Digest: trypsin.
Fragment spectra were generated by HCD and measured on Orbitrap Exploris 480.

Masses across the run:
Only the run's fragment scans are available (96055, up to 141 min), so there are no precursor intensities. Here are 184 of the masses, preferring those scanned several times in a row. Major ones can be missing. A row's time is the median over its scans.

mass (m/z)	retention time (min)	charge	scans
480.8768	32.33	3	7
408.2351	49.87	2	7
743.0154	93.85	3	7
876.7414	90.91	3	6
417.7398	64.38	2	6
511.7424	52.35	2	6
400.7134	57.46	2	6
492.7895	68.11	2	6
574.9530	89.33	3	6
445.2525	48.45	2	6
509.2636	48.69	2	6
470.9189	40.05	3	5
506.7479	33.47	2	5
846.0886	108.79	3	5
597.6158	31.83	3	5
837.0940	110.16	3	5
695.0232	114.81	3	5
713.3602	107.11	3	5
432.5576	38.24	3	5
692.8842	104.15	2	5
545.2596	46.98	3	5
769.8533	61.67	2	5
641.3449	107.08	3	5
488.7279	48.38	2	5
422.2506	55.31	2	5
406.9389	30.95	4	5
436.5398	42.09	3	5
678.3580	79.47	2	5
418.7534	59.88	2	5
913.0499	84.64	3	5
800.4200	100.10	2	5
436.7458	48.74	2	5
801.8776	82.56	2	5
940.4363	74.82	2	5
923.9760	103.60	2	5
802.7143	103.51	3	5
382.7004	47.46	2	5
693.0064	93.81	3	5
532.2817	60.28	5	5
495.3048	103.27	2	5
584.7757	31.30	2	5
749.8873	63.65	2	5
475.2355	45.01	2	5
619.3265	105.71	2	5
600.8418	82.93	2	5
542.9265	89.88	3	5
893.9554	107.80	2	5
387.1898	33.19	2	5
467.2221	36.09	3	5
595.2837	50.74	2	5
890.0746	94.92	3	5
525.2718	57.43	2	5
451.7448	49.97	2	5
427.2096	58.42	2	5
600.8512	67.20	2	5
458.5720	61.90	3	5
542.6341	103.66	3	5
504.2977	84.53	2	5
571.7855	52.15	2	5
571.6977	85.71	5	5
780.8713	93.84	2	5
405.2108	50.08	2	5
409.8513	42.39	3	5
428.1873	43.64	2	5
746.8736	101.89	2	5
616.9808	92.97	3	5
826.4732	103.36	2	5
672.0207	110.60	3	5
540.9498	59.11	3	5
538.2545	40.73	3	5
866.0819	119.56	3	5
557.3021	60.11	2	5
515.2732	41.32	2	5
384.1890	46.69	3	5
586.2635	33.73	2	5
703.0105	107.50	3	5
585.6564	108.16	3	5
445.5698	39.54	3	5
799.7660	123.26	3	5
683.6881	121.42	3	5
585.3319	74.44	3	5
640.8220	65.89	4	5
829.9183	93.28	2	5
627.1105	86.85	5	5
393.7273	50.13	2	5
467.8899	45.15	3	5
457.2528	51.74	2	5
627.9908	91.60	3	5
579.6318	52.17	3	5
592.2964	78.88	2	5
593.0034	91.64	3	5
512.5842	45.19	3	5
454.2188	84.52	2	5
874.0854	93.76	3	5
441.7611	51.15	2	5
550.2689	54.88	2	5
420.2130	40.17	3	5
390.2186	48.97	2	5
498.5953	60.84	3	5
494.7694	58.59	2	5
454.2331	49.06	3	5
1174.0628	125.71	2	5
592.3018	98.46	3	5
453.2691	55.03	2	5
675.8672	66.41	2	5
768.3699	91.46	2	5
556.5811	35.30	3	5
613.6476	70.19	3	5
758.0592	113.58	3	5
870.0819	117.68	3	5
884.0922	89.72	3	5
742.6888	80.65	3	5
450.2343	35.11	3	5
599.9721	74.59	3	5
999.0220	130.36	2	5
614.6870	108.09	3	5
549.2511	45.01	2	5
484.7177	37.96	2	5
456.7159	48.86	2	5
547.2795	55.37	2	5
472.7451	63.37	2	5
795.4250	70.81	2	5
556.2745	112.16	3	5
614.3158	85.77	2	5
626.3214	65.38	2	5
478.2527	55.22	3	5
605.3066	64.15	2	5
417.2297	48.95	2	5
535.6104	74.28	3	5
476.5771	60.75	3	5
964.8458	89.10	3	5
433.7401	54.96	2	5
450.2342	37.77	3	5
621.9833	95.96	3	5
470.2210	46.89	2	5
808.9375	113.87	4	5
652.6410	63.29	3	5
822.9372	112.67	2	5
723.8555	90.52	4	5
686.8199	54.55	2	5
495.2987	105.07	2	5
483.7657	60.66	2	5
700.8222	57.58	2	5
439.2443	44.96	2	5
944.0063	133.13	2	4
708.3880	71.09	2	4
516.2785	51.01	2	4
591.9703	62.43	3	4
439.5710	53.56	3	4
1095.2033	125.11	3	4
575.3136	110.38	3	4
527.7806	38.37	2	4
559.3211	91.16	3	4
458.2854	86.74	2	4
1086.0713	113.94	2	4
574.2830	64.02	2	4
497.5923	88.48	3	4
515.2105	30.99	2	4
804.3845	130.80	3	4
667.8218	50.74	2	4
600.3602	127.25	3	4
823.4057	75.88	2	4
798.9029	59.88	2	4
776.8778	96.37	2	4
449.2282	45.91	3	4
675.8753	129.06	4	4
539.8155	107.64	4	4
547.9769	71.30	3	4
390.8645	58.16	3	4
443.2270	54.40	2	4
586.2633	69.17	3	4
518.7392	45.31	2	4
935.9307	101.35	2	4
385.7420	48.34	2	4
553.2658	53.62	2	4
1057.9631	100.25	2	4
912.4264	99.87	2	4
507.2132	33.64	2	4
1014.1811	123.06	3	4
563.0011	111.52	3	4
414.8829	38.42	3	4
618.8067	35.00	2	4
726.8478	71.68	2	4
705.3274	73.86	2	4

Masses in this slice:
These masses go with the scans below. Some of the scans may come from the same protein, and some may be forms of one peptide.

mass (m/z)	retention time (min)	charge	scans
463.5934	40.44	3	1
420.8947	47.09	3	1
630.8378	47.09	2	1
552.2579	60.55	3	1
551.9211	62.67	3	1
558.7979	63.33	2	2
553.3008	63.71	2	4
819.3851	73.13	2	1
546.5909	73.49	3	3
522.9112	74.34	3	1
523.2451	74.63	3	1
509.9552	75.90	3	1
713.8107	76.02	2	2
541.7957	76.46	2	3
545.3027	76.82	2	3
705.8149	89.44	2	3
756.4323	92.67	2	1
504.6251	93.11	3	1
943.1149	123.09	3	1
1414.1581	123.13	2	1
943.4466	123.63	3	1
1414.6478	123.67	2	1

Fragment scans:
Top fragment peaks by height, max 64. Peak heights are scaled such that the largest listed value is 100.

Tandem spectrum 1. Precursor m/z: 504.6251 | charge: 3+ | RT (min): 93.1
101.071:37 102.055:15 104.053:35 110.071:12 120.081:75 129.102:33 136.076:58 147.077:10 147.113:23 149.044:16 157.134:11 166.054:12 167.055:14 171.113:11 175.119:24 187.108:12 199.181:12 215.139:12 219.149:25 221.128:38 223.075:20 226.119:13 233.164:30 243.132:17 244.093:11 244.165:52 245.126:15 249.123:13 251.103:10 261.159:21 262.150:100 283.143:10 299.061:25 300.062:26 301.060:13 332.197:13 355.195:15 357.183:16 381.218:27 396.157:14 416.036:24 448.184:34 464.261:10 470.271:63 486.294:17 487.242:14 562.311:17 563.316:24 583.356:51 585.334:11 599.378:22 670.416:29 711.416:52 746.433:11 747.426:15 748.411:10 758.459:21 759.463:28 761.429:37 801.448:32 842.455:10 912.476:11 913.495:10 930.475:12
Explained peaks: 147.11 (y1+ +K), 244.17 (y2+ +P), 187.11 (y3++ +E), 486.29 (y4+ +L), 599.38 (y5+ +L), 670.42 (y6+ +A), 801.45 (y7+ +M), 357.18 (b3+ +RAE), 470.27 (b4+ +I), 583.36 (b5+ +L), 711.42 (b6+ +Q), 842.46 (b7+ +M), 913.50 (b8+ +A), 129.10 (y1-H2O+), 355.20 (y3-H2O+), 912.48 (y8-NH3+), 101.07 (immonium Q), 102.06 (immonium E), 104.05 (immonium M)
Rank 1: RAEILQMALLEPK
Est. probability: 99%

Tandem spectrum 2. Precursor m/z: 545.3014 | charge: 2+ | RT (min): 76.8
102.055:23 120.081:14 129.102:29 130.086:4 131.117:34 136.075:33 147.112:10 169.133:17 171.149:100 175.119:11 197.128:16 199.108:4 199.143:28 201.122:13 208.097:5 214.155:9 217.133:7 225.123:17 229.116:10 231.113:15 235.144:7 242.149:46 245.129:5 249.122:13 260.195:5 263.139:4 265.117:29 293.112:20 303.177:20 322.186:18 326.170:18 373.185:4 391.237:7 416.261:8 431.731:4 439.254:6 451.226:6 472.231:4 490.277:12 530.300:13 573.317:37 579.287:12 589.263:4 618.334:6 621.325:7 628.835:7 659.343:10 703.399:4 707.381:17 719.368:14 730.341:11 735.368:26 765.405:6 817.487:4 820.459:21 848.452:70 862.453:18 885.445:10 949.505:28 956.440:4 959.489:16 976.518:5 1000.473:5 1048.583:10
Explained peaks: 147.11 (y1+ +K), 260.20 (y2+ +L), 391.24 (y3+ +M), 621.33 (y5+ +TE), 735.37 (y6+ +N), 848.45 (y7+ +I), 976.52 (y8+ +Q), 242.15 (b2+ +LQ), 129.10 (y1-H2O+), 130.09 (y1-NH3+), 959.49 (y8-NH3+), 225.12 (b2-NH3+), 214.16 (a2+), 102.06 (immonium E)
Rank 1: LQINTEMLK
Est. probability: 99%
Likely also present: VVYEPVELKQEFR/3 at m/z 545.96, with 175.12 (y1+), 199.14 (b2+), 322.19 (y2+), 451.23 (y3+), 579.29 (y4+), 707.38 (y5+), 820.46 (y6+), 949.51 (y7+)

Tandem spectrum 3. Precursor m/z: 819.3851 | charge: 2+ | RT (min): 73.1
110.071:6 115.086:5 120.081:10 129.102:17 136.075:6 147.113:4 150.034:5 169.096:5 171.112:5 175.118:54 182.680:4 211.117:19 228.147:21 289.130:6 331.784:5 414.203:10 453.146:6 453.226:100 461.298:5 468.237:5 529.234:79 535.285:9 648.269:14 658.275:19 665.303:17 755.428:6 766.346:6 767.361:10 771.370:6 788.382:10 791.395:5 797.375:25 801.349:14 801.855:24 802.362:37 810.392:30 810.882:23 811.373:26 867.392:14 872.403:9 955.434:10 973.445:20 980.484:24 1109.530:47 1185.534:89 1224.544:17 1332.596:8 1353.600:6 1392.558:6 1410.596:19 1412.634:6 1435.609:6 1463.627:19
Explained peaks: 175.12 (y1+ +R), 453.23 (y3+ +FM), 665.30 (y5+ +PD), 766.35 (y6+ +T), 867.39 (y7+ +T), 980.48 (y8+ +L), 1109.53 (y9+ +E), 1224.54 (y10+ +D), 1353.60 (y11+ +E), 1410.60 (y12+ +G), 228.15 (b2+ +AR), 414.20 (b4+ +GE), 529.23 (b5+ +D), 658.28 (b6+ +E), 771.37 (b7+ +L), 872.40 (b8+ +T), 973.45 (b9+ +T), 1185.53 (b11+ +PD), 1332.60 (b12+ +F), 1463.63 (b13+ +M), 289.13 (y2-NH3+), 648.27 (y5-NH3+), 211.12 (b2-NH3+), 955.43 (b9-H2O+), 810.39 (prec-H2O++), 810.88 (prec-NH3++), 120.08 (immonium F)
Rank 1: ARGEDELTTPDFMR
Est. probability: 99%

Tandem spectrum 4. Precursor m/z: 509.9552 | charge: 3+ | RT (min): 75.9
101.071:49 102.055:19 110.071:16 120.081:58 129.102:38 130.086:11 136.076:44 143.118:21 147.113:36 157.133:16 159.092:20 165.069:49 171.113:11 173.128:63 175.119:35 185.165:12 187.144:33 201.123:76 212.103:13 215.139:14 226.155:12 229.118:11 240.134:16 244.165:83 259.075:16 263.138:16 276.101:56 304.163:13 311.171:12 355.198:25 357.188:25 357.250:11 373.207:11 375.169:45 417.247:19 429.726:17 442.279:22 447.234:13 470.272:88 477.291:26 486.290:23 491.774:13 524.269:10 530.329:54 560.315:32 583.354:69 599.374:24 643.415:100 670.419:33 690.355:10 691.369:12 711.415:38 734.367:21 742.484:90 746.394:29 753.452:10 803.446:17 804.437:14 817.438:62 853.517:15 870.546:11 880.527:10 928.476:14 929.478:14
Compared with scan 1, the neutral mass is about 15.99 Da heavier. The peaks in common include that scan's b4+, b5+, b6+, y1+, y2+, y4+, y5+ and y6+. Moved by the same mass: scan 1's b8+ to 929.48, y7+ to 817.44.
Explained peaks: 147.11 (y1+ +K), 244.17 (y2+ +P), 373.21 (y3+ +E), 486.29 (y4+ +L), 599.37 (y5+ +L), 670.42 (y6+ +A), 817.44 (y7+ +M(+15.99)), 357.19 (b3+ +RAE), 470.27 (b4+ +I), 583.35 (b5+ +L), 711.42 (b6+ +Q), 429.73 (b7++ +M(+15.99)), 929.48 (b8+ +A), 691.37 (b12++), 129.10 (y1-H2O+), 130.09 (y1-NH3+), 226.16 (y2-H2O+), 355.20 (y3-H2O+), 753.45 (y7-CH4SO+), 928.48 (y8-NH3+), 442.28 (a4+), 101.07 (immonium Q), 102.06 (immonium E)
Rank 1: RAEILQM(+15.99)ALLEPK
Est. probability: 99%
Likely also present: M(+15.99)QVILLER/2 at m/z 509.29, with 175.12 (y1+), 276.10 (b2+), 304.16 (y2+), 375.17 (b3+), 417.25 (y3+), 530.33 (y4+), 643.42 (y5+), 742.48 (y6+)

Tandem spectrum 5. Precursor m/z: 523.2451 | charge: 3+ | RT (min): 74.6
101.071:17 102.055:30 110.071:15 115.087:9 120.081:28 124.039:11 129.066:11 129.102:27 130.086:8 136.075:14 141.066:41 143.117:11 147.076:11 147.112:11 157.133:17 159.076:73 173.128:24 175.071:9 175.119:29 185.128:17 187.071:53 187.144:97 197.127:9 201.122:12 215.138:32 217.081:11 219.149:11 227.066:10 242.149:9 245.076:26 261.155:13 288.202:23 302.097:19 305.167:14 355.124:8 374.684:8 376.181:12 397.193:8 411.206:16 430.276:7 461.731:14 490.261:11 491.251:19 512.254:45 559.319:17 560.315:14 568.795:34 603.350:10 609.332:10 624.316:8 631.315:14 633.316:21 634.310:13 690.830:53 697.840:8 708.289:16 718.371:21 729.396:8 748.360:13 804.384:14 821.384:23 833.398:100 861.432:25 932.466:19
Explained peaks: 175.12 (y1+ +R), 609.33 (y4+ +FMR), 305.17 (y4++), 411.21 (y6++ +PD), 461.73 (y7++ +T), 512.25 (y8++ +T), 568.80 (y9++ +L), 633.32 (y10++ +E), 690.83 (y11++ +D), 187.07 (b2+ +GE), 302.10 (b3+ +D), 804.38 (y6-NH3+), 624.32 (y10-H2O++), 159.08 (a2+), 102.06 (immonium E), 120.08 (immonium F)
Rank 1: GEDELTTPDFMRR as its M+1 isotope
Est. probability: 99%

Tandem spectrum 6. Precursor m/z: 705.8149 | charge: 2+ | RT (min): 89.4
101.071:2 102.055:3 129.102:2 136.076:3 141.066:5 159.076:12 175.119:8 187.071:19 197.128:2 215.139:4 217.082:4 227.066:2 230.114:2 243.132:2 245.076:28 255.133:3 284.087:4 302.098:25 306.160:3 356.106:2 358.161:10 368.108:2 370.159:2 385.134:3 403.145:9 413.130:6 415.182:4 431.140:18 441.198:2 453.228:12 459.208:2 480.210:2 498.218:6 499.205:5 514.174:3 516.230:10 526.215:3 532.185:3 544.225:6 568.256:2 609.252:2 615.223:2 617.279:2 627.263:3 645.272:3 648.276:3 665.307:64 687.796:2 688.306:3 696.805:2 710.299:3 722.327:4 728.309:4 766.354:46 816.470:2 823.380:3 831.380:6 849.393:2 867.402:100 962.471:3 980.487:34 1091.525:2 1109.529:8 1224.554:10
Against scan 3, this peptide measures about 227.14 Da lighter. Recurring here: that scan's y1+, y3+, y5+, y6+, y7+, y8+, y9+ and y10+. Shifted by that mass: scan 3's b5+ to 302.10 (b3+ here), b6+ to 431.14 (b4+ here), b7+ to 544.23 (b5+ here), b8+ to 645.27 (b6+ here).
Explained peaks: 175.12 (y1+ +R), 306.16 (y2+ +M), 453.23 (y3+ +F), 568.26 (y4+ +D), 665.31 (y5+ +P), 766.35 (y6+ +T), 867.40 (y7+ +T), 980.49 (y8+ +L), 1109.53 (y9+ +E), 1224.55 (y10+ +D), 187.07 (b2+ +GE), 302.10 (b3+ +D), 431.14 (b4+ +E), 544.23 (b5+ +L), 645.27 (b6+ +T), 648.28 (y5-NH3+), 849.39 (y7-H2O+), 962.47 (y8-H2O+), 1091.53 (y9-H2O+), 284.09 (b3-H2O+), 413.13 (b4-H2O+), 526.22 (b5-H2O+), 627.26 (b6-H2O+), 728.31 (b7-H2O+), 159.08 (a2+), 403.15 (a4+), 516.23 (a5+), 617.28 (a6+), 696.81 (prec-H2O++), 197.13 (internal-LT-H2O), 215.14 (internal-LT), 217.08 (internal-ED-CO), 227.07 (internal-ED-H2O), 243.13 (internal-EL), 245.08 (internal-ED), 358.16 (internal-DEL), 415.18 (internal-TTPD), 459.21 (internal-DELT), 102.06 (immonium E)
Rank 1: GEDELTTPDFMR
Est. probability: 99%

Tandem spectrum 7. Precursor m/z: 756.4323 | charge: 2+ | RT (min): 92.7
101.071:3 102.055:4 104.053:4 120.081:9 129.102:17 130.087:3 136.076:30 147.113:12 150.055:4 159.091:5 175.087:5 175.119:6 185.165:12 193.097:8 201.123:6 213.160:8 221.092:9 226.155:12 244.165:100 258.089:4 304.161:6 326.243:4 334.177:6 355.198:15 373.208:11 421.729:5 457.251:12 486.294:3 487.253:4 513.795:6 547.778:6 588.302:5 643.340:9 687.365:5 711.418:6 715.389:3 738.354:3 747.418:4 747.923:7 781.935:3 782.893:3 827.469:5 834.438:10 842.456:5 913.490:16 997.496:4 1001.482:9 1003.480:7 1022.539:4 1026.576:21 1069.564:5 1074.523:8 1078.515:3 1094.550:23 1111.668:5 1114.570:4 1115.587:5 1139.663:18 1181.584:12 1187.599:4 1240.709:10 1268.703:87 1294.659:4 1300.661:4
The same neutral mass as scan 1, at another charge and at about the same time. The peaks in common include that scan's b6+, b7+, b8+, y1+, y2+ and y4+.
Explained peaks: 147.11 (y1+ +K), 244.17 (y2+ +P), 373.21 (y3+ +E), 486.29 (y4+ +L), 711.42 (b6+), 842.46 (b7+ +M), 421.73 (b7++), 913.49 (b8+ +A), 457.25 (b8++), 1026.58 (b9+ +L), 513.80 (b9++), 1139.66 (b10+ +L), 1268.70 (b11+ +E), 129.10 (y1-H2O+), 130.09 (y1-NH3+), 226.16 (y2-H2O+), 355.20 (y3-H2O+), 1111.67 (a10+), 1240.71 (a11+), 747.92 (prec-NH3++), 101.07 (immonium Q), 102.06 (immonium E), 104.05 (immonium M)
Rank 1: RAEILQMALLEPK
Est. probability: 99%

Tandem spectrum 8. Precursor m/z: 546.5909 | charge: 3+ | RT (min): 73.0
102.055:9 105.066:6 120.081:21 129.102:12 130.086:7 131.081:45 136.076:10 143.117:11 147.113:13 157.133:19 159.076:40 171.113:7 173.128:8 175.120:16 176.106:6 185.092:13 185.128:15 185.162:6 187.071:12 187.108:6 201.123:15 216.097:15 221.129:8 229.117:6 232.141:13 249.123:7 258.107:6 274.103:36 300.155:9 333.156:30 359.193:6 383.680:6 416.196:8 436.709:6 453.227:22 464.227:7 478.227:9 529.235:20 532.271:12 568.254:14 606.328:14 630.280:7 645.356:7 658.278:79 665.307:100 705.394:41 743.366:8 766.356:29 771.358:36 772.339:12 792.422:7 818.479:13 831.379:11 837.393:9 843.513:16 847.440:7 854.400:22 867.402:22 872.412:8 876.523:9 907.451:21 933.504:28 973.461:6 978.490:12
Same neutral mass as scan 3, in a different charge state and at about the same time. Shared peaks include scan 3's b7+, b8+, b9+, y1+, y3+, y5+, y6+ and y7+.
Explained peaks: 175.12 (y1+ +R), 453.23 (y3+ +FM), 568.25 (y4+ +D), 665.31 (y5+ +P), 333.16 (y5++), 766.36 (y6+ +T), 383.68 (y6++), 867.40 (y7+ +T), 529.24 (b5+), 658.28 (b6+ +E), 771.36 (b7+ +L), 872.41 (b8+ +T), 436.71 (b8++), 973.46 (b9+ +T), 854.40 (b8-H2O+), 478.23 (b9-H2O++), 630.28 (a6+), 743.37 (a7+), 159.08 (internal-GE-CO), 187.07 (internal-GE), 300.16 (internal-TTP), 102.06 (immonium E), 120.08 (immonium F)
Rank 1: ARGEDELTTPDFMR
Est. probability: 99%

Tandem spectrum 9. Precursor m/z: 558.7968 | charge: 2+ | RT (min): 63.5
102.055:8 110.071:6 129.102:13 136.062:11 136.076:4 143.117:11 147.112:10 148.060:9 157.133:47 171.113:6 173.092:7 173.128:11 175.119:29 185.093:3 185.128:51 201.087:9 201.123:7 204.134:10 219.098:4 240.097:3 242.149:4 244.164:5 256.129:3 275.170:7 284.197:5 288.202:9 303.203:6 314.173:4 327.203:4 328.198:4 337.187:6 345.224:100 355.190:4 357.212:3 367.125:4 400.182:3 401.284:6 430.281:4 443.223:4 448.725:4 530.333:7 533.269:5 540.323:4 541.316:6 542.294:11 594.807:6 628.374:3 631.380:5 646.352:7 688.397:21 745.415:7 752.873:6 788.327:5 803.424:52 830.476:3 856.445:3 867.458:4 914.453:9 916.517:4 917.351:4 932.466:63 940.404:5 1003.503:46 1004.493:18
Explained peaks: 175.12 (y1+ +R), 288.20 (y2+ +I), 401.28 (y3+ +I), 530.33 (y4+ +E), 631.38 (y5+ +T), 688.40 (y6+ +G), 803.42 (y7+ +D), 932.47 (y8+ +E), 1003.50 (y9+ +A), 185.13 (b2+ +IA), 314.17 (b3+ +E), 914.45 (y8-H2O+), 157.13 (a2+), 173.09 (internal-AE-CO), 201.09 (internal-AE), 102.06 (immonium E)
Rank 1: IAEDGTEIIR
Est. probability: 99%

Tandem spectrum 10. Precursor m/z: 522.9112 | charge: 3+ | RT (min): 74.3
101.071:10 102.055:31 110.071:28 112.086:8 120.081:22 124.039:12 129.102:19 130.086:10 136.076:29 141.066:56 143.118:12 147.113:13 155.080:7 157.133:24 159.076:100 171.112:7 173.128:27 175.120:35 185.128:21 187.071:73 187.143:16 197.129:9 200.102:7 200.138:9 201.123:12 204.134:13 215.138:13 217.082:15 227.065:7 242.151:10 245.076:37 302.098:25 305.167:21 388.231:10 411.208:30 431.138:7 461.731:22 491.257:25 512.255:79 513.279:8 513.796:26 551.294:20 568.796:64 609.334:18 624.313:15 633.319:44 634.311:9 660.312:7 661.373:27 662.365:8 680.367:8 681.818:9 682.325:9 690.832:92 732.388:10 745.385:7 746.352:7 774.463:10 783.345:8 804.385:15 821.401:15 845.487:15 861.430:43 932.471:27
Against scan 6, this peptide measures about 156.10 Da heavier. Recurring here: scan 6's b2+, b3+, b4+ and y1+. Shifted by that mass: scan 6's y3+ to 609.33 (y4+ here), y5+ to 821.40 (y6+ here).
Explained peaks: 175.12 (y1+ +R), 609.33 (y4+ +FMR), 305.17 (y4++), 821.40 (y6+ +PD), 411.21 (y6++), 461.73 (y7++ +T), 512.26 (y8++ +T), 568.80 (y9++ +L), 633.32 (y10++ +E), 690.83 (y11++ +D), 187.07 (b2+ +GE), 302.10 (b3+ +D), 431.14 (b4+ +E), 804.39 (y6-NH3+), 624.31 (y10-H2O++), 682.33 (y11-NH3++), 746.35 (y12-H2O++), 159.08 (a2+), 187.14 (internal-LT-CO), 197.13 (internal-LT-H2O), 215.14 (internal-LT), 217.08 (internal-ED-CO), 227.07 (internal-ED-H2O), 245.08 (internal-ED), 102.06 (immonium E), 112.09 (immonium R-NH3), 120.08 (immonium F)
Rank 1: GEDELTTPDFMRR
Est. probability: 99%

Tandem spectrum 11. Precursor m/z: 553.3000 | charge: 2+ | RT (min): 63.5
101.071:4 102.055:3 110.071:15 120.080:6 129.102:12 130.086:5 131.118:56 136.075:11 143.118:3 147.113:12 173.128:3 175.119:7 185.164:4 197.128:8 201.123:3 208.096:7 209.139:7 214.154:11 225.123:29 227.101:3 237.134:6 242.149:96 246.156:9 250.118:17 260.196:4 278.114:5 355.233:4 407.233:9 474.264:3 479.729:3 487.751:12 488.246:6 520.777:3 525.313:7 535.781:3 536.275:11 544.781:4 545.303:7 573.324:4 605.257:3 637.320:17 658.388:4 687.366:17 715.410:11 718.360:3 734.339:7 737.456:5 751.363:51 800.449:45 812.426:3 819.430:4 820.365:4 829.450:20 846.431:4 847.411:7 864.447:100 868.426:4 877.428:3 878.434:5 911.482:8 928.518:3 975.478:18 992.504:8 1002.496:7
Relative to scan 2, this peptide measures about 16.00 Da heavier. Shared peaks include scan 2's b2+, y1+ and y2+. Moved by the same mass: that scan's y3+ to 407.23, y5+ to 637.32, y6+ to 751.36, y7+ to 864.45, y8+ to 992.50.
Explained peaks: 147.11 (y1+ +K), 260.20 (y2+ +L), 407.23 (y3+ +M(+15.99)), 536.28 (y4+ +E), 637.32 (y5+ +T), 751.36 (y6+ +N), 864.45 (y7+ +I), 992.50 (y8+ +Q), 242.15 (b2+ +LQ), 355.23 (b3+ +I), 129.10 (y1-H2O+), 130.09 (y1-NH3+), 573.32 (y5-CH4SO+), 687.37 (y6-CH4SO+), 734.34 (y6-NH3+), 800.45 (y7-CH4SO+), 846.43 (y7-H2O+), 975.48 (y8-NH3+), 487.75 (y8-H2O++), 488.25 (y8-NH3++), 225.12 (b2-NH3+), 214.15 (a2+), 544.78 (prec-NH3++), 101.07 (immonium Q), 102.06 (immonium E)
Rank 1: LQINTEM(+15.99)LK
Est. probability: 99%
Likely also present: NYNGLALDAR/2 at m/z 553.78, with 175.12 (y1+), 246.16 (y2+), 278.11 (b2+), 474.26 (y4+), 545.30 (y5+), 658.39 (y6+), 715.41 (y7+), 829.45 (y8+)

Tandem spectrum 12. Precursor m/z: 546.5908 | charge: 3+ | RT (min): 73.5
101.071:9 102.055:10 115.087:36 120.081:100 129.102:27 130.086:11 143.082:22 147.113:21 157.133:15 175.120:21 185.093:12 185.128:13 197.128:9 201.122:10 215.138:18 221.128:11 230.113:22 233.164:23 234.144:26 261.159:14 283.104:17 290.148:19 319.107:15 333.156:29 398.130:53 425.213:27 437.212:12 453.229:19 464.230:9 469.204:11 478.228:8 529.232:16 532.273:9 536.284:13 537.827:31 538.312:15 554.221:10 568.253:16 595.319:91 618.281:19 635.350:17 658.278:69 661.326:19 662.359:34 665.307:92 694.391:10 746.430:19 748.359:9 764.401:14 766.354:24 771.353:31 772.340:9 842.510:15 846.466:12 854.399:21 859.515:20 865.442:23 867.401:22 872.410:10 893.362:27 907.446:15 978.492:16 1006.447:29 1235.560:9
Same precursor as scan 8 and at about the same time. Recurring here: that scan's b8+, y1+, y3+, y4+, y5+, y5++, y6+ and y7+.
Explained peaks: 175.12 (y1+ +R), 453.23 (y3+ +FM), 568.25 (y4+ +D), 665.31 (y5+ +P), 333.16 (y5++), 766.35 (y6+ +T), 867.40 (y7+ +T), 529.23 (b5+), 658.28 (b6+ +E), 872.41 (b8+ +LT), 854.40 (b8-H2O+), 478.23 (b9-H2O++), 102.06 (immonium E), 120.08 (immonium F)
Rank 1: ARGEDELTTPDFMR
Est. probability: 99%
Likely also present: AAFLTQIEDDHSYK/3 at m/z 546.60, with 143.08 (b2+), 147.11 (y1+), 290.15 (b3+), 893.36 (y7+), 1006.45 (y8+), 1235.56 (y10+)

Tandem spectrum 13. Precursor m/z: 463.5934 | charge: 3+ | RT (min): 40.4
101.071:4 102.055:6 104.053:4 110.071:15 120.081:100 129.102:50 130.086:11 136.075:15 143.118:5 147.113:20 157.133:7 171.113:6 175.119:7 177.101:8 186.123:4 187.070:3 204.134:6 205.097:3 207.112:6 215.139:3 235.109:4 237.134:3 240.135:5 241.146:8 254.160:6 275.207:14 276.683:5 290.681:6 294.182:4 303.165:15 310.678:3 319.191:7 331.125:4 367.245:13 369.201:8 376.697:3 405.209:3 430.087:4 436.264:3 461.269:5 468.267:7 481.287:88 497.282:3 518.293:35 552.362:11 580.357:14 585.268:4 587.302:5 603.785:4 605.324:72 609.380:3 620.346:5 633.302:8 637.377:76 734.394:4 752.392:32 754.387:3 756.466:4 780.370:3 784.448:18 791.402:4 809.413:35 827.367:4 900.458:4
Explained peaks: 147.11 (y1+ +K), 275.21 (y2+ +K), 461.27 (y4+ +GE), 518.29 (y5+ +G), 605.32 (y6+ +S), 303.17 (y6++), 752.39 (y7+ +F), 376.70 (y7++), 809.41 (y8+ +G), 405.21 (y8++), 254.16 (b2+ +RP), 367.25 (b3+ +L), 481.29 (b4+ +N), 241.15 (b4++), 580.36 (b5+ +V), 290.68 (b5++), 637.38 (b6+ +G), 319.19 (b6++), 784.45 (b7+ +F), 129.10 (y1-H2O+), 130.09 (y1-NH3+), 791.40 (y8-H2O+), 237.13 (b2-NH3+), 175.12 (b3-H2O++), 620.35 (b6-NH3+), 310.68 (b6-NH3++), 552.36 (a5+), 609.38 (a6+), 177.10 (internal-GF-CO), 187.07 (internal-GE), 205.10 (internal-GF), 207.11 (internal-FS-CO), 235.11 (internal-FS), 331.13 (internal-SGGE), 102.06 (immonium E), 120.08 (immonium F)
Rank 1: RPLNVGFSGGEKK
Est. probability: 99%

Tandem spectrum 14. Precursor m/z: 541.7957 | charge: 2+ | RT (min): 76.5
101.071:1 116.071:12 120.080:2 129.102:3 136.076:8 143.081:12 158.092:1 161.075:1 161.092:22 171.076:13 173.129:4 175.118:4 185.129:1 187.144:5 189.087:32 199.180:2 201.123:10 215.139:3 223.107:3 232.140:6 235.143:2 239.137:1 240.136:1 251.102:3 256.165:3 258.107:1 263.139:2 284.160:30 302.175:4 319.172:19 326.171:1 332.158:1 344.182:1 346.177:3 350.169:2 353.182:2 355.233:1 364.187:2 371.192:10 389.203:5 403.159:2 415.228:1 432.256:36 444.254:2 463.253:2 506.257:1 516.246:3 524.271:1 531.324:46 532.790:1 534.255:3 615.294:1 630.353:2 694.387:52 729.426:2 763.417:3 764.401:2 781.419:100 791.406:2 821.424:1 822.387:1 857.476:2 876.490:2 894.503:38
Explained peaks: 175.12 (y1+ +R), 232.14 (y2+ +G), 319.17 (y3+ +S), 432.26 (y4+ +L), 531.32 (y5+ +V), 694.39 (y6+ +Y), 781.42 (y7+ +S), 894.50 (y8+ +L), 189.09 (b2+ +ST), 389.20 (b4+ +LS), 158.09 (y1-NH3+), 415.23 (y4-NH3+), 876.49 (y8-H2O+), 171.08 (b2-H2O+), 284.16 (b3-H2O+), 371.19 (b4-H2O+), 534.26 (b5-H2O+), 161.09 (a2+), 532.79 (prec-H2O++), 173.13 (internal-LS-CO), 187.14 (internal-TL-CO), 201.12 (internal-LS), 215.14 (internal-TL), 223.11 (internal-SY-CO), 235.14 (internal-YV-CO), 251.10 (internal-SY), 263.14 (internal-YV), 332.16 (internal-SYV-H2O), 346.18 (internal-LSY-H2O), 350.17 (internal-SYV), 364.19 (internal-LSY), 463.25 (internal-LSYV), 136.08 (immonium Y)
Rank 1: STLSYVLSGR
Est. probability: 99%

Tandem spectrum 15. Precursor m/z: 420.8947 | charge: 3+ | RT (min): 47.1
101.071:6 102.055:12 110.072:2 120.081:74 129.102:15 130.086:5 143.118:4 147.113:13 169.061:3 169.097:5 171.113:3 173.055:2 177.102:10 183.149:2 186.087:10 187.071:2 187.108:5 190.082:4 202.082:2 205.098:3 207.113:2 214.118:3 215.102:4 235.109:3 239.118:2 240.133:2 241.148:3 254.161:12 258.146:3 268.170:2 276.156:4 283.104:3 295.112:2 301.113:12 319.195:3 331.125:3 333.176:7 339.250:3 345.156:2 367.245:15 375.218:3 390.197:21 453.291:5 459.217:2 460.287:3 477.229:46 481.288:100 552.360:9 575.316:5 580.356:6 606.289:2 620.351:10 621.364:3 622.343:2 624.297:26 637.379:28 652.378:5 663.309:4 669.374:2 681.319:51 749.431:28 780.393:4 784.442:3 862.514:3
Compared with scan 13, this peptide measures about 128.10 Da lighter. The peaks in common include that scan's b3+, b4+, b4++, b5+, b6+, b6++, b7+ and y1+. Moved by the same mass, divided by the ion's charge: scan 13's y4+ to 333.18 (y3+ here), y5+ to 390.20 (y4+ here), y6+ to 477.23 (y5+ here), y6++ to 239.12 (y5++ here), y7+ to 624.30 (y6+ here).
Explained peaks: 147.11 (y1+ +K), 276.16 (y2+ +E), 333.18 (y3+ +G), 390.20 (y4+ +G), 477.23 (y5+ +S), 239.12 (y5++), 624.30 (y6+ +F), 681.32 (y7+ +G), 780.39 (y8+ +V), 254.16 (b2+ +RP), 367.25 (b3+ +L), 481.29 (b4+ +N), 241.15 (b4++), 580.36 (b5+ +V), 637.38 (b6+ +G), 319.20 (b6++), 784.44 (b7+ +F), 129.10 (y1-H2O+), 130.09 (y1-NH3+), 258.15 (y2-H2O+), 459.22 (y5-H2O+), 606.29 (y6-H2O+), 663.31 (y7-H2O+), 620.35 (b6-NH3+), 339.25 (a3+), 453.29 (a4+), 552.36 (a5+), 169.06 (internal-GE-H2O), 177.10 (internal-GF-CO), 187.07 (internal-GE), 202.08 (internal-SGG), 205.10 (internal-GF), 207.11 (internal-FS-CO), 214.12 (internal-NV), 235.11 (internal-FS), 331.13 (internal-SGGE), 102.06 (immonium E), 120.08 (immonium F)
Rank 1: RPLNVGFSGGEK
Est. probability: 99%

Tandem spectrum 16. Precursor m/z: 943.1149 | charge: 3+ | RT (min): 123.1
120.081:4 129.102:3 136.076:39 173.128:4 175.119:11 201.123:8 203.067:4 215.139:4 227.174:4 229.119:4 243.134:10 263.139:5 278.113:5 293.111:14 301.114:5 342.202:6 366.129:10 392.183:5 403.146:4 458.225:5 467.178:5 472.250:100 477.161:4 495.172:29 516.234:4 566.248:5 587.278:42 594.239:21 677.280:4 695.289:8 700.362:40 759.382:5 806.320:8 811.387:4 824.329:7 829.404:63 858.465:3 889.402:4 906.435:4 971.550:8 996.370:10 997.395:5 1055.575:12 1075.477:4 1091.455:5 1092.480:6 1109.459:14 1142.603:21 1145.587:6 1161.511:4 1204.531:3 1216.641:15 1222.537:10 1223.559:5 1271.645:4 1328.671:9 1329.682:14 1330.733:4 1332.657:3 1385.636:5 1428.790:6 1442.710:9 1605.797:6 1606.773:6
Explained peaks: 175.12 (y1+ +R), 472.25 (y4+ +PAE), 587.28 (y5+ +D), 700.36 (y6+ +L), 829.40 (y7+ +E), 1055.58 (y9+ +IL), 1142.60 (y10+ +S), 1271.65 (y11+ +E), 1328.67 (y12+ +G), 1442.71 (y13+ +N), 203.07 (b2+ +SD), 366.13 (b3+ +Y), 495.17 (b4+ +E), 594.24 (b5+ +V), 695.29 (b6+ +T), 824.33 (b7+ +E), 996.37 (b9+ +GD), 1109.46 (b10+ +I), 1222.54 (b11+ +L), 811.39 (y7-H2O+), 477.16 (b4-H2O+), 677.28 (b6-H2O+), 806.32 (b7-H2O+), 1091.46 (b10-H2O+), 1204.53 (b11-H2O+), 467.18 (a4+), 566.25 (a5+), 173.13 (internal-VT-CO), 201.12 (internal-VT), 215.14 (internal-LE-CO), 227.17 (internal-IL), 229.12 (internal-EV), 243.13 (internal-LE), 278.11 (internal-YN), 293.11 (internal-YE), 301.11 (internal-NGE), 342.20 (internal-DIL), 392.18 (internal-YEV), 403.15 (internal-TEGD), 136.08 (immonium Y)
Rank 1: SDYEVTEGDILYNGESILELDPAER
Est. probability: 99%

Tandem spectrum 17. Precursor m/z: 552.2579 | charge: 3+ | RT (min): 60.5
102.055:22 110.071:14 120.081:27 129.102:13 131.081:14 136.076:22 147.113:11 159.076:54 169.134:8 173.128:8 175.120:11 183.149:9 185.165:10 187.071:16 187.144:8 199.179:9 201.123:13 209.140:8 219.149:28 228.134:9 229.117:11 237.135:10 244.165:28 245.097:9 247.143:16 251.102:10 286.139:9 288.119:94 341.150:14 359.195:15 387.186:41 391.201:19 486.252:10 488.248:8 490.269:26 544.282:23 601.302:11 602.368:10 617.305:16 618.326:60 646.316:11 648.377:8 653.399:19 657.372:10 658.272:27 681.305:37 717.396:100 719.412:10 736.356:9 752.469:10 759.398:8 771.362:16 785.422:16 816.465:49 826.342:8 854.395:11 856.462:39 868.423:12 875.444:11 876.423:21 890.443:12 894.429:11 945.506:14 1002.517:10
Explained peaks: 175.12 (y1+ +R), 681.31 (y5+), 341.15 (y5++), 658.27 (b6+), 771.36 (b7+ +L), 617.31 (y5-CH4SO+), 854.40 (b8-H2O+), 102.06 (immonium E), 120.08 (immonium F)
Rank 1: ARGEDELTTPDFM(+15.99)R as its M+1 isotope
Est. probability: 45%

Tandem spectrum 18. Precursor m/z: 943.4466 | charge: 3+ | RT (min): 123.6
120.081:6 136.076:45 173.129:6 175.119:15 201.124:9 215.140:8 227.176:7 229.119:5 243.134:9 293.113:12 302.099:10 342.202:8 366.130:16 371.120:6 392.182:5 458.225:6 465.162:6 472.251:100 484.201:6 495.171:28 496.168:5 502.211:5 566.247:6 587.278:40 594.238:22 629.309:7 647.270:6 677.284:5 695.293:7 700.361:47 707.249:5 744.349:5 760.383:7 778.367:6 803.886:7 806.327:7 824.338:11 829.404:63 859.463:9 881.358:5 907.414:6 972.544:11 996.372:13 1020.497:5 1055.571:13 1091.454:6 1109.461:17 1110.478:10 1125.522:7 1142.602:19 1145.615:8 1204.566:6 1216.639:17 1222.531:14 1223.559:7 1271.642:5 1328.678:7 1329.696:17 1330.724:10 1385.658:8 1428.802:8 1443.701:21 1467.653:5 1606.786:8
Against scan 16, the neutral mass is about 1.00 Da heavier. The peaks in common include scan 16's y4+, y5+, y6+, y7+, y9+, y10+, y11+ and y12+. Shifted by that mass: that scan's y13+ to 1443.70.
Explained peaks: 175.12 (y1+ +R), 472.25 (y4+ +PAE), 587.28 (y5+ +D), 700.36 (y6+ +L), 829.40 (y7+ +E), 1055.57 (y9+ +IL), 1142.60 (y10+ +S), 1271.64 (y11+ +E), 1328.68 (y12+ +G), 1443.70 (y13+ +N(+0.98)), 803.89 (y14++ +Y), 366.13 (b3+ +SDY), 495.17 (b4+ +E), 594.24 (b5+ +V), 695.29 (b6+ +T), 824.34 (b7+ +E), 881.36 (b8+ +G), 996.37 (b9+ +D), 1109.46 (b10+ +I), 1222.53 (b11+ +L), 1223.56 (y22-NH3++), 677.28 (b6-H2O+), 806.33 (b7-H2O+), 1091.45 (b10-H2O+), 566.25 (a5+), 173.13 (internal-VT-CO), 201.12 (internal-VT), 215.14 (internal-LE-CO), 227.18 (internal-IL), 229.12 (internal-EV), 243.13 (internal-LE), 293.11 (internal-YE), 302.10 (internal-EGD), 342.20 (internal-DIL), 392.18 (internal-YEV), 465.16 (internal-YN(+0.98)GE), 136.08 (immonium Y)
Rank 1: SDYEVTEGDILYN(+0.98)GESILELDPAER
Est. probability: 70%
Other possibilities: SDYEVTEGDILYNGESILELDPAER as its M+1 isotope (20%)
The extra dalton could be deamidation or an isotope peak.

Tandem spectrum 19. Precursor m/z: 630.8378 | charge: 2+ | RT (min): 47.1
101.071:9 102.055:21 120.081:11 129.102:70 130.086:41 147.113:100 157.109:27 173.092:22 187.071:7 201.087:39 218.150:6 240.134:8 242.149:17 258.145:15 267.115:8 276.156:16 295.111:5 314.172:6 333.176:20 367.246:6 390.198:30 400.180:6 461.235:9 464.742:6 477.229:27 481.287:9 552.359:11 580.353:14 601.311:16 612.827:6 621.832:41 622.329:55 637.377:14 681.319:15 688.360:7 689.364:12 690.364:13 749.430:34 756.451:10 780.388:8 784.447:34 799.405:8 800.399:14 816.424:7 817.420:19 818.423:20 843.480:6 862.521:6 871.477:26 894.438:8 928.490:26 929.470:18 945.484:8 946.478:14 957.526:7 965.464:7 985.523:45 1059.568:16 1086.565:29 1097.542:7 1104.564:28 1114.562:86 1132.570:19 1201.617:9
Same neutral mass as scan 15, at another charge and at about the same time. Recurring here: that scan's b7+, y1+, y2+, y3+, y4+, y5+, y7+ and y8+.
Explained peaks: 147.11 (y1+ +K), 276.16 (y2+ +E), 333.18 (y3+ +G), 390.20 (y4+ +G), 477.23 (y5+ +S), 681.32 (y7+ +GF), 780.39 (y8+ +V), 894.44 (y9+ +N), 1104.56 (y11+ +PL), 367.25 (b3+ +RPL), 481.29 (b4+ +N), 580.35 (b5+ +V), 637.38 (b6+ +G), 784.45 (b7+ +F), 871.48 (b8+ +S), 928.49 (b9+ +G), 985.52 (b10+ +G), 1114.56 (b11+ +E), 129.10 (y1-H2O+), 130.09 (y1-NH3+), 258.15 (y2-H2O+), 1086.57 (y11-H2O+), 1097.54 (b11-NH3+), 552.36 (a5+), 756.45 (a7+), 843.48 (a8+), 957.53 (a10+), 621.83 (prec-H2O++), 622.33 (prec-NH3++), 187.07 (internal-GE), 102.06 (immonium E), 120.08 (immonium F)
Rank 1: RPLNVGFSGGEK
Est. probability: 99%
Likely also present: AELQQNLDQAK/2 at m/z 629.33, with 201.09 (b2+), 218.15 (y2+), 314.17 (b3+), 461.24 (y4+), 688.36 (y6+), 816.42 (y7+)

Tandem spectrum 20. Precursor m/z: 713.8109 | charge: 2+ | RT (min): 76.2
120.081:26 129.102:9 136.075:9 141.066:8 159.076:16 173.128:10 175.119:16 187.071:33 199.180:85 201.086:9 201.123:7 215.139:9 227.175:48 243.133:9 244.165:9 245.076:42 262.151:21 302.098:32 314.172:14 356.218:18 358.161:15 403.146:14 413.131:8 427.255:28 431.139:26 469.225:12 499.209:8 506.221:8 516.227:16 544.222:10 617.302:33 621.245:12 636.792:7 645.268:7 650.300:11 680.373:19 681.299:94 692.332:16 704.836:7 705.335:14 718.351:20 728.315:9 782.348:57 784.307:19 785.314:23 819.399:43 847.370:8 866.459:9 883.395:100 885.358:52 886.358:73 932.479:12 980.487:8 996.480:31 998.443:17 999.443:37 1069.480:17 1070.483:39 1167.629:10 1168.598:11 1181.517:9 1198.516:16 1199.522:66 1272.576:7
Relative to scan 6, the neutral mass is about 15.99 Da heavier. Recurring here: scan 6's b2+, b3+, b4+, b5+, b6+ and y1+. Moved by the same mass: that scan's y3+ to 469.23, y5+ to 681.30, y6+ to 782.35, y7+ to 883.40, y8+ to 996.48.
Explained peaks: 175.12 (y1+ +R), 469.23 (y3+ +FM(+15.99)), 681.30 (y5+ +PD), 782.35 (y6+ +T), 883.40 (y7+ +T), 996.48 (y8+ +L), 187.07 (b2+ +GE), 302.10 (b3+ +D), 431.14 (b4+ +E), 544.22 (b5+ +L), 645.27 (b6+ +T), 617.30 (y5-CH4SO+), 718.35 (y6-CH4SO+), 819.40 (y7-CH4SO+), 932.48 (y8-CH4SO+), 413.13 (b4-H2O+), 728.32 (b7-H2O+), 159.08 (a2+), 403.15 (a4+), 516.23 (a5+), 358.16 (internal-DEL), 120.08 (immonium F)
Rank 1: GEDELTTPDFM(+15.99)R
Est. probability: 99%
Likely also present: LIEAITYDEDSR/2 at m/z 712.85, with 227.18 (b2+), 262.15 (y2+), 356.22 (b3+), 427.26 (b4+), 506.22 (y4+), 621.25 (y5+), 784.31 (y6+), 885.36 (y7+), 998.44 (y8+), 1069.48 (y9+), 1198.52 (y10+)

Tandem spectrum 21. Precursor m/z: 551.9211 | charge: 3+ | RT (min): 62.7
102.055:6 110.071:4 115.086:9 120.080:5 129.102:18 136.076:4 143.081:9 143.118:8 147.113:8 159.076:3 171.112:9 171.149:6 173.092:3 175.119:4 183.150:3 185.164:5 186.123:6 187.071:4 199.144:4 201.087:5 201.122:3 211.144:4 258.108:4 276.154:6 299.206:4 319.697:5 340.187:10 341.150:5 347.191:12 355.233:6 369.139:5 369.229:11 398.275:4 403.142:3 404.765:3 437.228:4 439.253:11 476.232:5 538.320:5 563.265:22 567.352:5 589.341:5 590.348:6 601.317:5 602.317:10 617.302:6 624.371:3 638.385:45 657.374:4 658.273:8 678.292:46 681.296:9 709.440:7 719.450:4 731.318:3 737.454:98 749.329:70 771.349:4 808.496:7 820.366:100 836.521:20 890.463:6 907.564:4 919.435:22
Compared with scan 3, the neutral mass is about 15.99 Da heavier. Shared peaks include that scan's b6+ and y1+. Moved by the same mass: that scan's y5+ to 681.30.
Explained peaks: 175.12 (y1+ +R), 681.30 (y5+), 341.15 (y5++), 563.27 (y9++), 658.27 (b6+), 771.35 (b7+ +L), 617.30 (y5-CH4SO+), 731.32 (b13-H2O++), 102.06 (immonium E), 120.08 (immonium F)
Rank 1: ARGEDELTTPDFM(+15.99)R
Est. probability: 90%
Likely also present: LGKPLEVVAADSEAEK/3 at m/z 552.63, with 147.11 (y1+), 171.11 (b2+), 276.15 (y2+), 299.21 (b3+), 347.19 (y3+), 476.23 (y4+), 638.39 (b6+), 678.29 (y6+), 737.45 (b7+), 749.33 (y7+), 820.37 (y8+), 836.52 (b8+), 919.44 (y9+)

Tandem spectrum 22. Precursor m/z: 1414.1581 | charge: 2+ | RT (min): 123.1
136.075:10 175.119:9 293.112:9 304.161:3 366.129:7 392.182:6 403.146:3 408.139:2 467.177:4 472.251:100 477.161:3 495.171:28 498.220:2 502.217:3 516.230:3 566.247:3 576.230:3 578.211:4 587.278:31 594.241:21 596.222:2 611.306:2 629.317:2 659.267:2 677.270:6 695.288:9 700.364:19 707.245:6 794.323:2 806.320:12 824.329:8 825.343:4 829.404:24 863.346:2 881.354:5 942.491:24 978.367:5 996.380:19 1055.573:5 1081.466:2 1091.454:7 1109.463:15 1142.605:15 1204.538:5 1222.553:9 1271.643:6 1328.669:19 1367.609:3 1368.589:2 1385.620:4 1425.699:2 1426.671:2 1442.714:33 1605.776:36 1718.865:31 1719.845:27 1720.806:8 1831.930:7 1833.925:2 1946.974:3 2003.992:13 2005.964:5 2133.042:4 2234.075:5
Same neutral mass as scan 16, at another charge and at about the same time. Recurring here: scan 16's y5+, y6+, y7+, y9+, y10+, y11+, y12+ and y13+.
Explained peaks: 175.12 (y1+ +R), 304.16 (y2+ +E), 472.25 (y4+ +PA), 587.28 (y5+ +D), 700.36 (y6+ +L), 829.40 (y7+ +E), 942.49 (y8+ +L), 1055.57 (y9+ +I), 1142.61 (y10+ +S), 1271.64 (y11+ +E), 1328.67 (y12+ +G), 1442.71 (y13+ +N), 1605.78 (y14+ +Y), 1718.87 (y15+ +L), 1831.93 (y16+ +I), 1946.97 (y17+ +D), 2003.99 (y18+ +G), 2133.04 (y19+ +E), 2234.08 (y20+ +T), 366.13 (b3+ +SDY), 495.17 (b4+ +E), 594.24 (b5+ +V), 695.29 (b6+ +T), 824.33 (b7+ +E), 881.35 (b8+ +G), 996.38 (b9+ +D), 1109.46 (b10+ +I), 1222.55 (b11+ +L), 1385.62 (b12+ +Y), 1425.70 (y13-NH3+), 477.16 (b4-H2O+), 576.23 (b5-H2O+), 677.27 (b6-H2O+), 806.32 (b7-H2O+), 863.35 (b8-H2O+), 978.37 (b9-H2O+), 1091.45 (b10-H2O+), 1204.54 (b11-H2O+), 1367.61 (b12-H2O+), 467.18 (a4+), 566.25 (a5+), 1081.47 (a10+), 293.11 (internal-YE), 392.18 (internal-YEV), 403.15 (internal-TEGD), 408.14 (internal-DYE), 136.08 (immonium Y)
Rank 1: SDYEVTEGDILYNGESILELDPAER
Est. probability: 99%

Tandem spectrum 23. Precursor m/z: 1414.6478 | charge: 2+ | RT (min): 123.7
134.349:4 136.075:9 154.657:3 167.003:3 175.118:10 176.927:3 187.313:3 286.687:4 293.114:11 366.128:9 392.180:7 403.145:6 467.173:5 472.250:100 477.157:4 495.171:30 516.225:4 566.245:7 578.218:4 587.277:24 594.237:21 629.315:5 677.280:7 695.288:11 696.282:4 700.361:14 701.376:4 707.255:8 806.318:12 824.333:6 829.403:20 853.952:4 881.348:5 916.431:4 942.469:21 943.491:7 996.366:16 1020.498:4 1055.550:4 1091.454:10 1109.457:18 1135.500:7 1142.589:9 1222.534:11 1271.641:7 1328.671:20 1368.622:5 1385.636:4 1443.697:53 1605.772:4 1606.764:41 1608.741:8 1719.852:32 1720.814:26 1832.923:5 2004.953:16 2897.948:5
Compared with scan 16, this peptide measures about 0.96 Da heavier. Shared peaks include scan 16's y1+, y4+, y5+, y6+, y7+, y10+, y11+ and y12+. Shifted by that mass: that scan's y13+ to 1443.70.
Explained peaks: 175.12 (y1+ +R), 472.25 (y4+ +PAE), 587.28 (y5+ +D), 700.36 (y6+ +L), 829.40 (y7+ +E), 1142.59 (y10+ +SIL), 1271.64 (y11+ +E), 1328.67 (y12+ +G), 1443.70 (y13+ +N(+0.98)), 1606.76 (y14+ +Y), 1719.85 (y15+ +L), 1832.92 (y16+ +I), 2004.95 (y18+ +GD), 366.13 (b3+ +SDY), 495.17 (b4+ +E), 594.24 (b5+ +V), 695.29 (b6+ +T), 824.33 (b7+ +E), 881.35 (b8+ +G), 996.37 (b9+ +D), 1109.46 (b10+ +I), 1222.53 (b11+ +L), 477.16 (b4-H2O+), 677.28 (b6-H2O+), 806.32 (b7-H2O+), 1091.45 (b10-H2O+), 467.17 (a4+), 566.25 (a5+), 293.11 (internal-YE), 392.18 (internal-YEV), 403.15 (internal-TEGD), 136.08 (immonium Y)
Rank 1: SDYEVTEGDILYN(+0.98)GESILELDPAER
Est. probability: 99%

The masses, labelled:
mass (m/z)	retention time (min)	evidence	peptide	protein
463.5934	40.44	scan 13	RPLNVGFSGGEKK	sufC
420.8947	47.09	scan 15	RPLNVGFSGGEK	sufC
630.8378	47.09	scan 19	RPLNVGFSGGEK	sufC
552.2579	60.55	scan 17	ARGEDELTTPDFM(+15.99)R as its M+1 isotope (only a guess)	sufC, if the peptide is right
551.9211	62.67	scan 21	ARGEDELTTPDFM(+15.99)R	sufC
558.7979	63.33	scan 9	IAEDGTEIIR	sufC
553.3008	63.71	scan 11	LQINTEM(+15.99)LK	sufC
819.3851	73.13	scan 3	ARGEDELTTPDFMR	sufC
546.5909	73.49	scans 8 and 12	ARGEDELTTPDFMR	sufC
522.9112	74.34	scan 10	GEDELTTPDFMRR	sufC
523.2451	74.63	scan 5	GEDELTTPDFMRR as its M+1 isotope	sufC
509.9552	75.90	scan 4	RAEILQM(+15.99)ALLEPK	sufC
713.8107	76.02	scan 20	GEDELTTPDFM(+15.99)R	sufC
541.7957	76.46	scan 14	STLSYVLSGR	sufC
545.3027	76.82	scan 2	LQINTEMLK	sufC
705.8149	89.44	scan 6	GEDELTTPDFMR	sufC
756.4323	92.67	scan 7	RAEILQMALLEPK	sufC
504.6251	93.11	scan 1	RAEILQMALLEPK	sufC
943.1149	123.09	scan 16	SDYEVTEGDILYNGESILELDPAER	sufC
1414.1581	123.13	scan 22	SDYEVTEGDILYNGESILELDPAER	sufC
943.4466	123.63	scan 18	SDYEVTEGDILYN(+0.98)GESILELDPAER (uncertain)	sufC
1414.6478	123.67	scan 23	SDYEVTEGDILYN(+0.98)GESILELDPAER	sufC

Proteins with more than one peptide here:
- Scans 1, 2, 3, 4, 5, 6, 7, 8, 9, 10, 11, 12, 13, 14, 15, 16, 18, 19, 20, 21, 22 and 23: 10 peptides of ATP-binding component of ABC transporter (sufC, Q1MG55, Rhizobium johnstonii). These scans cover residues 11-20, 43-77, 111-125 and 133-167 of its 251 residues. Scan 17 may belong here too.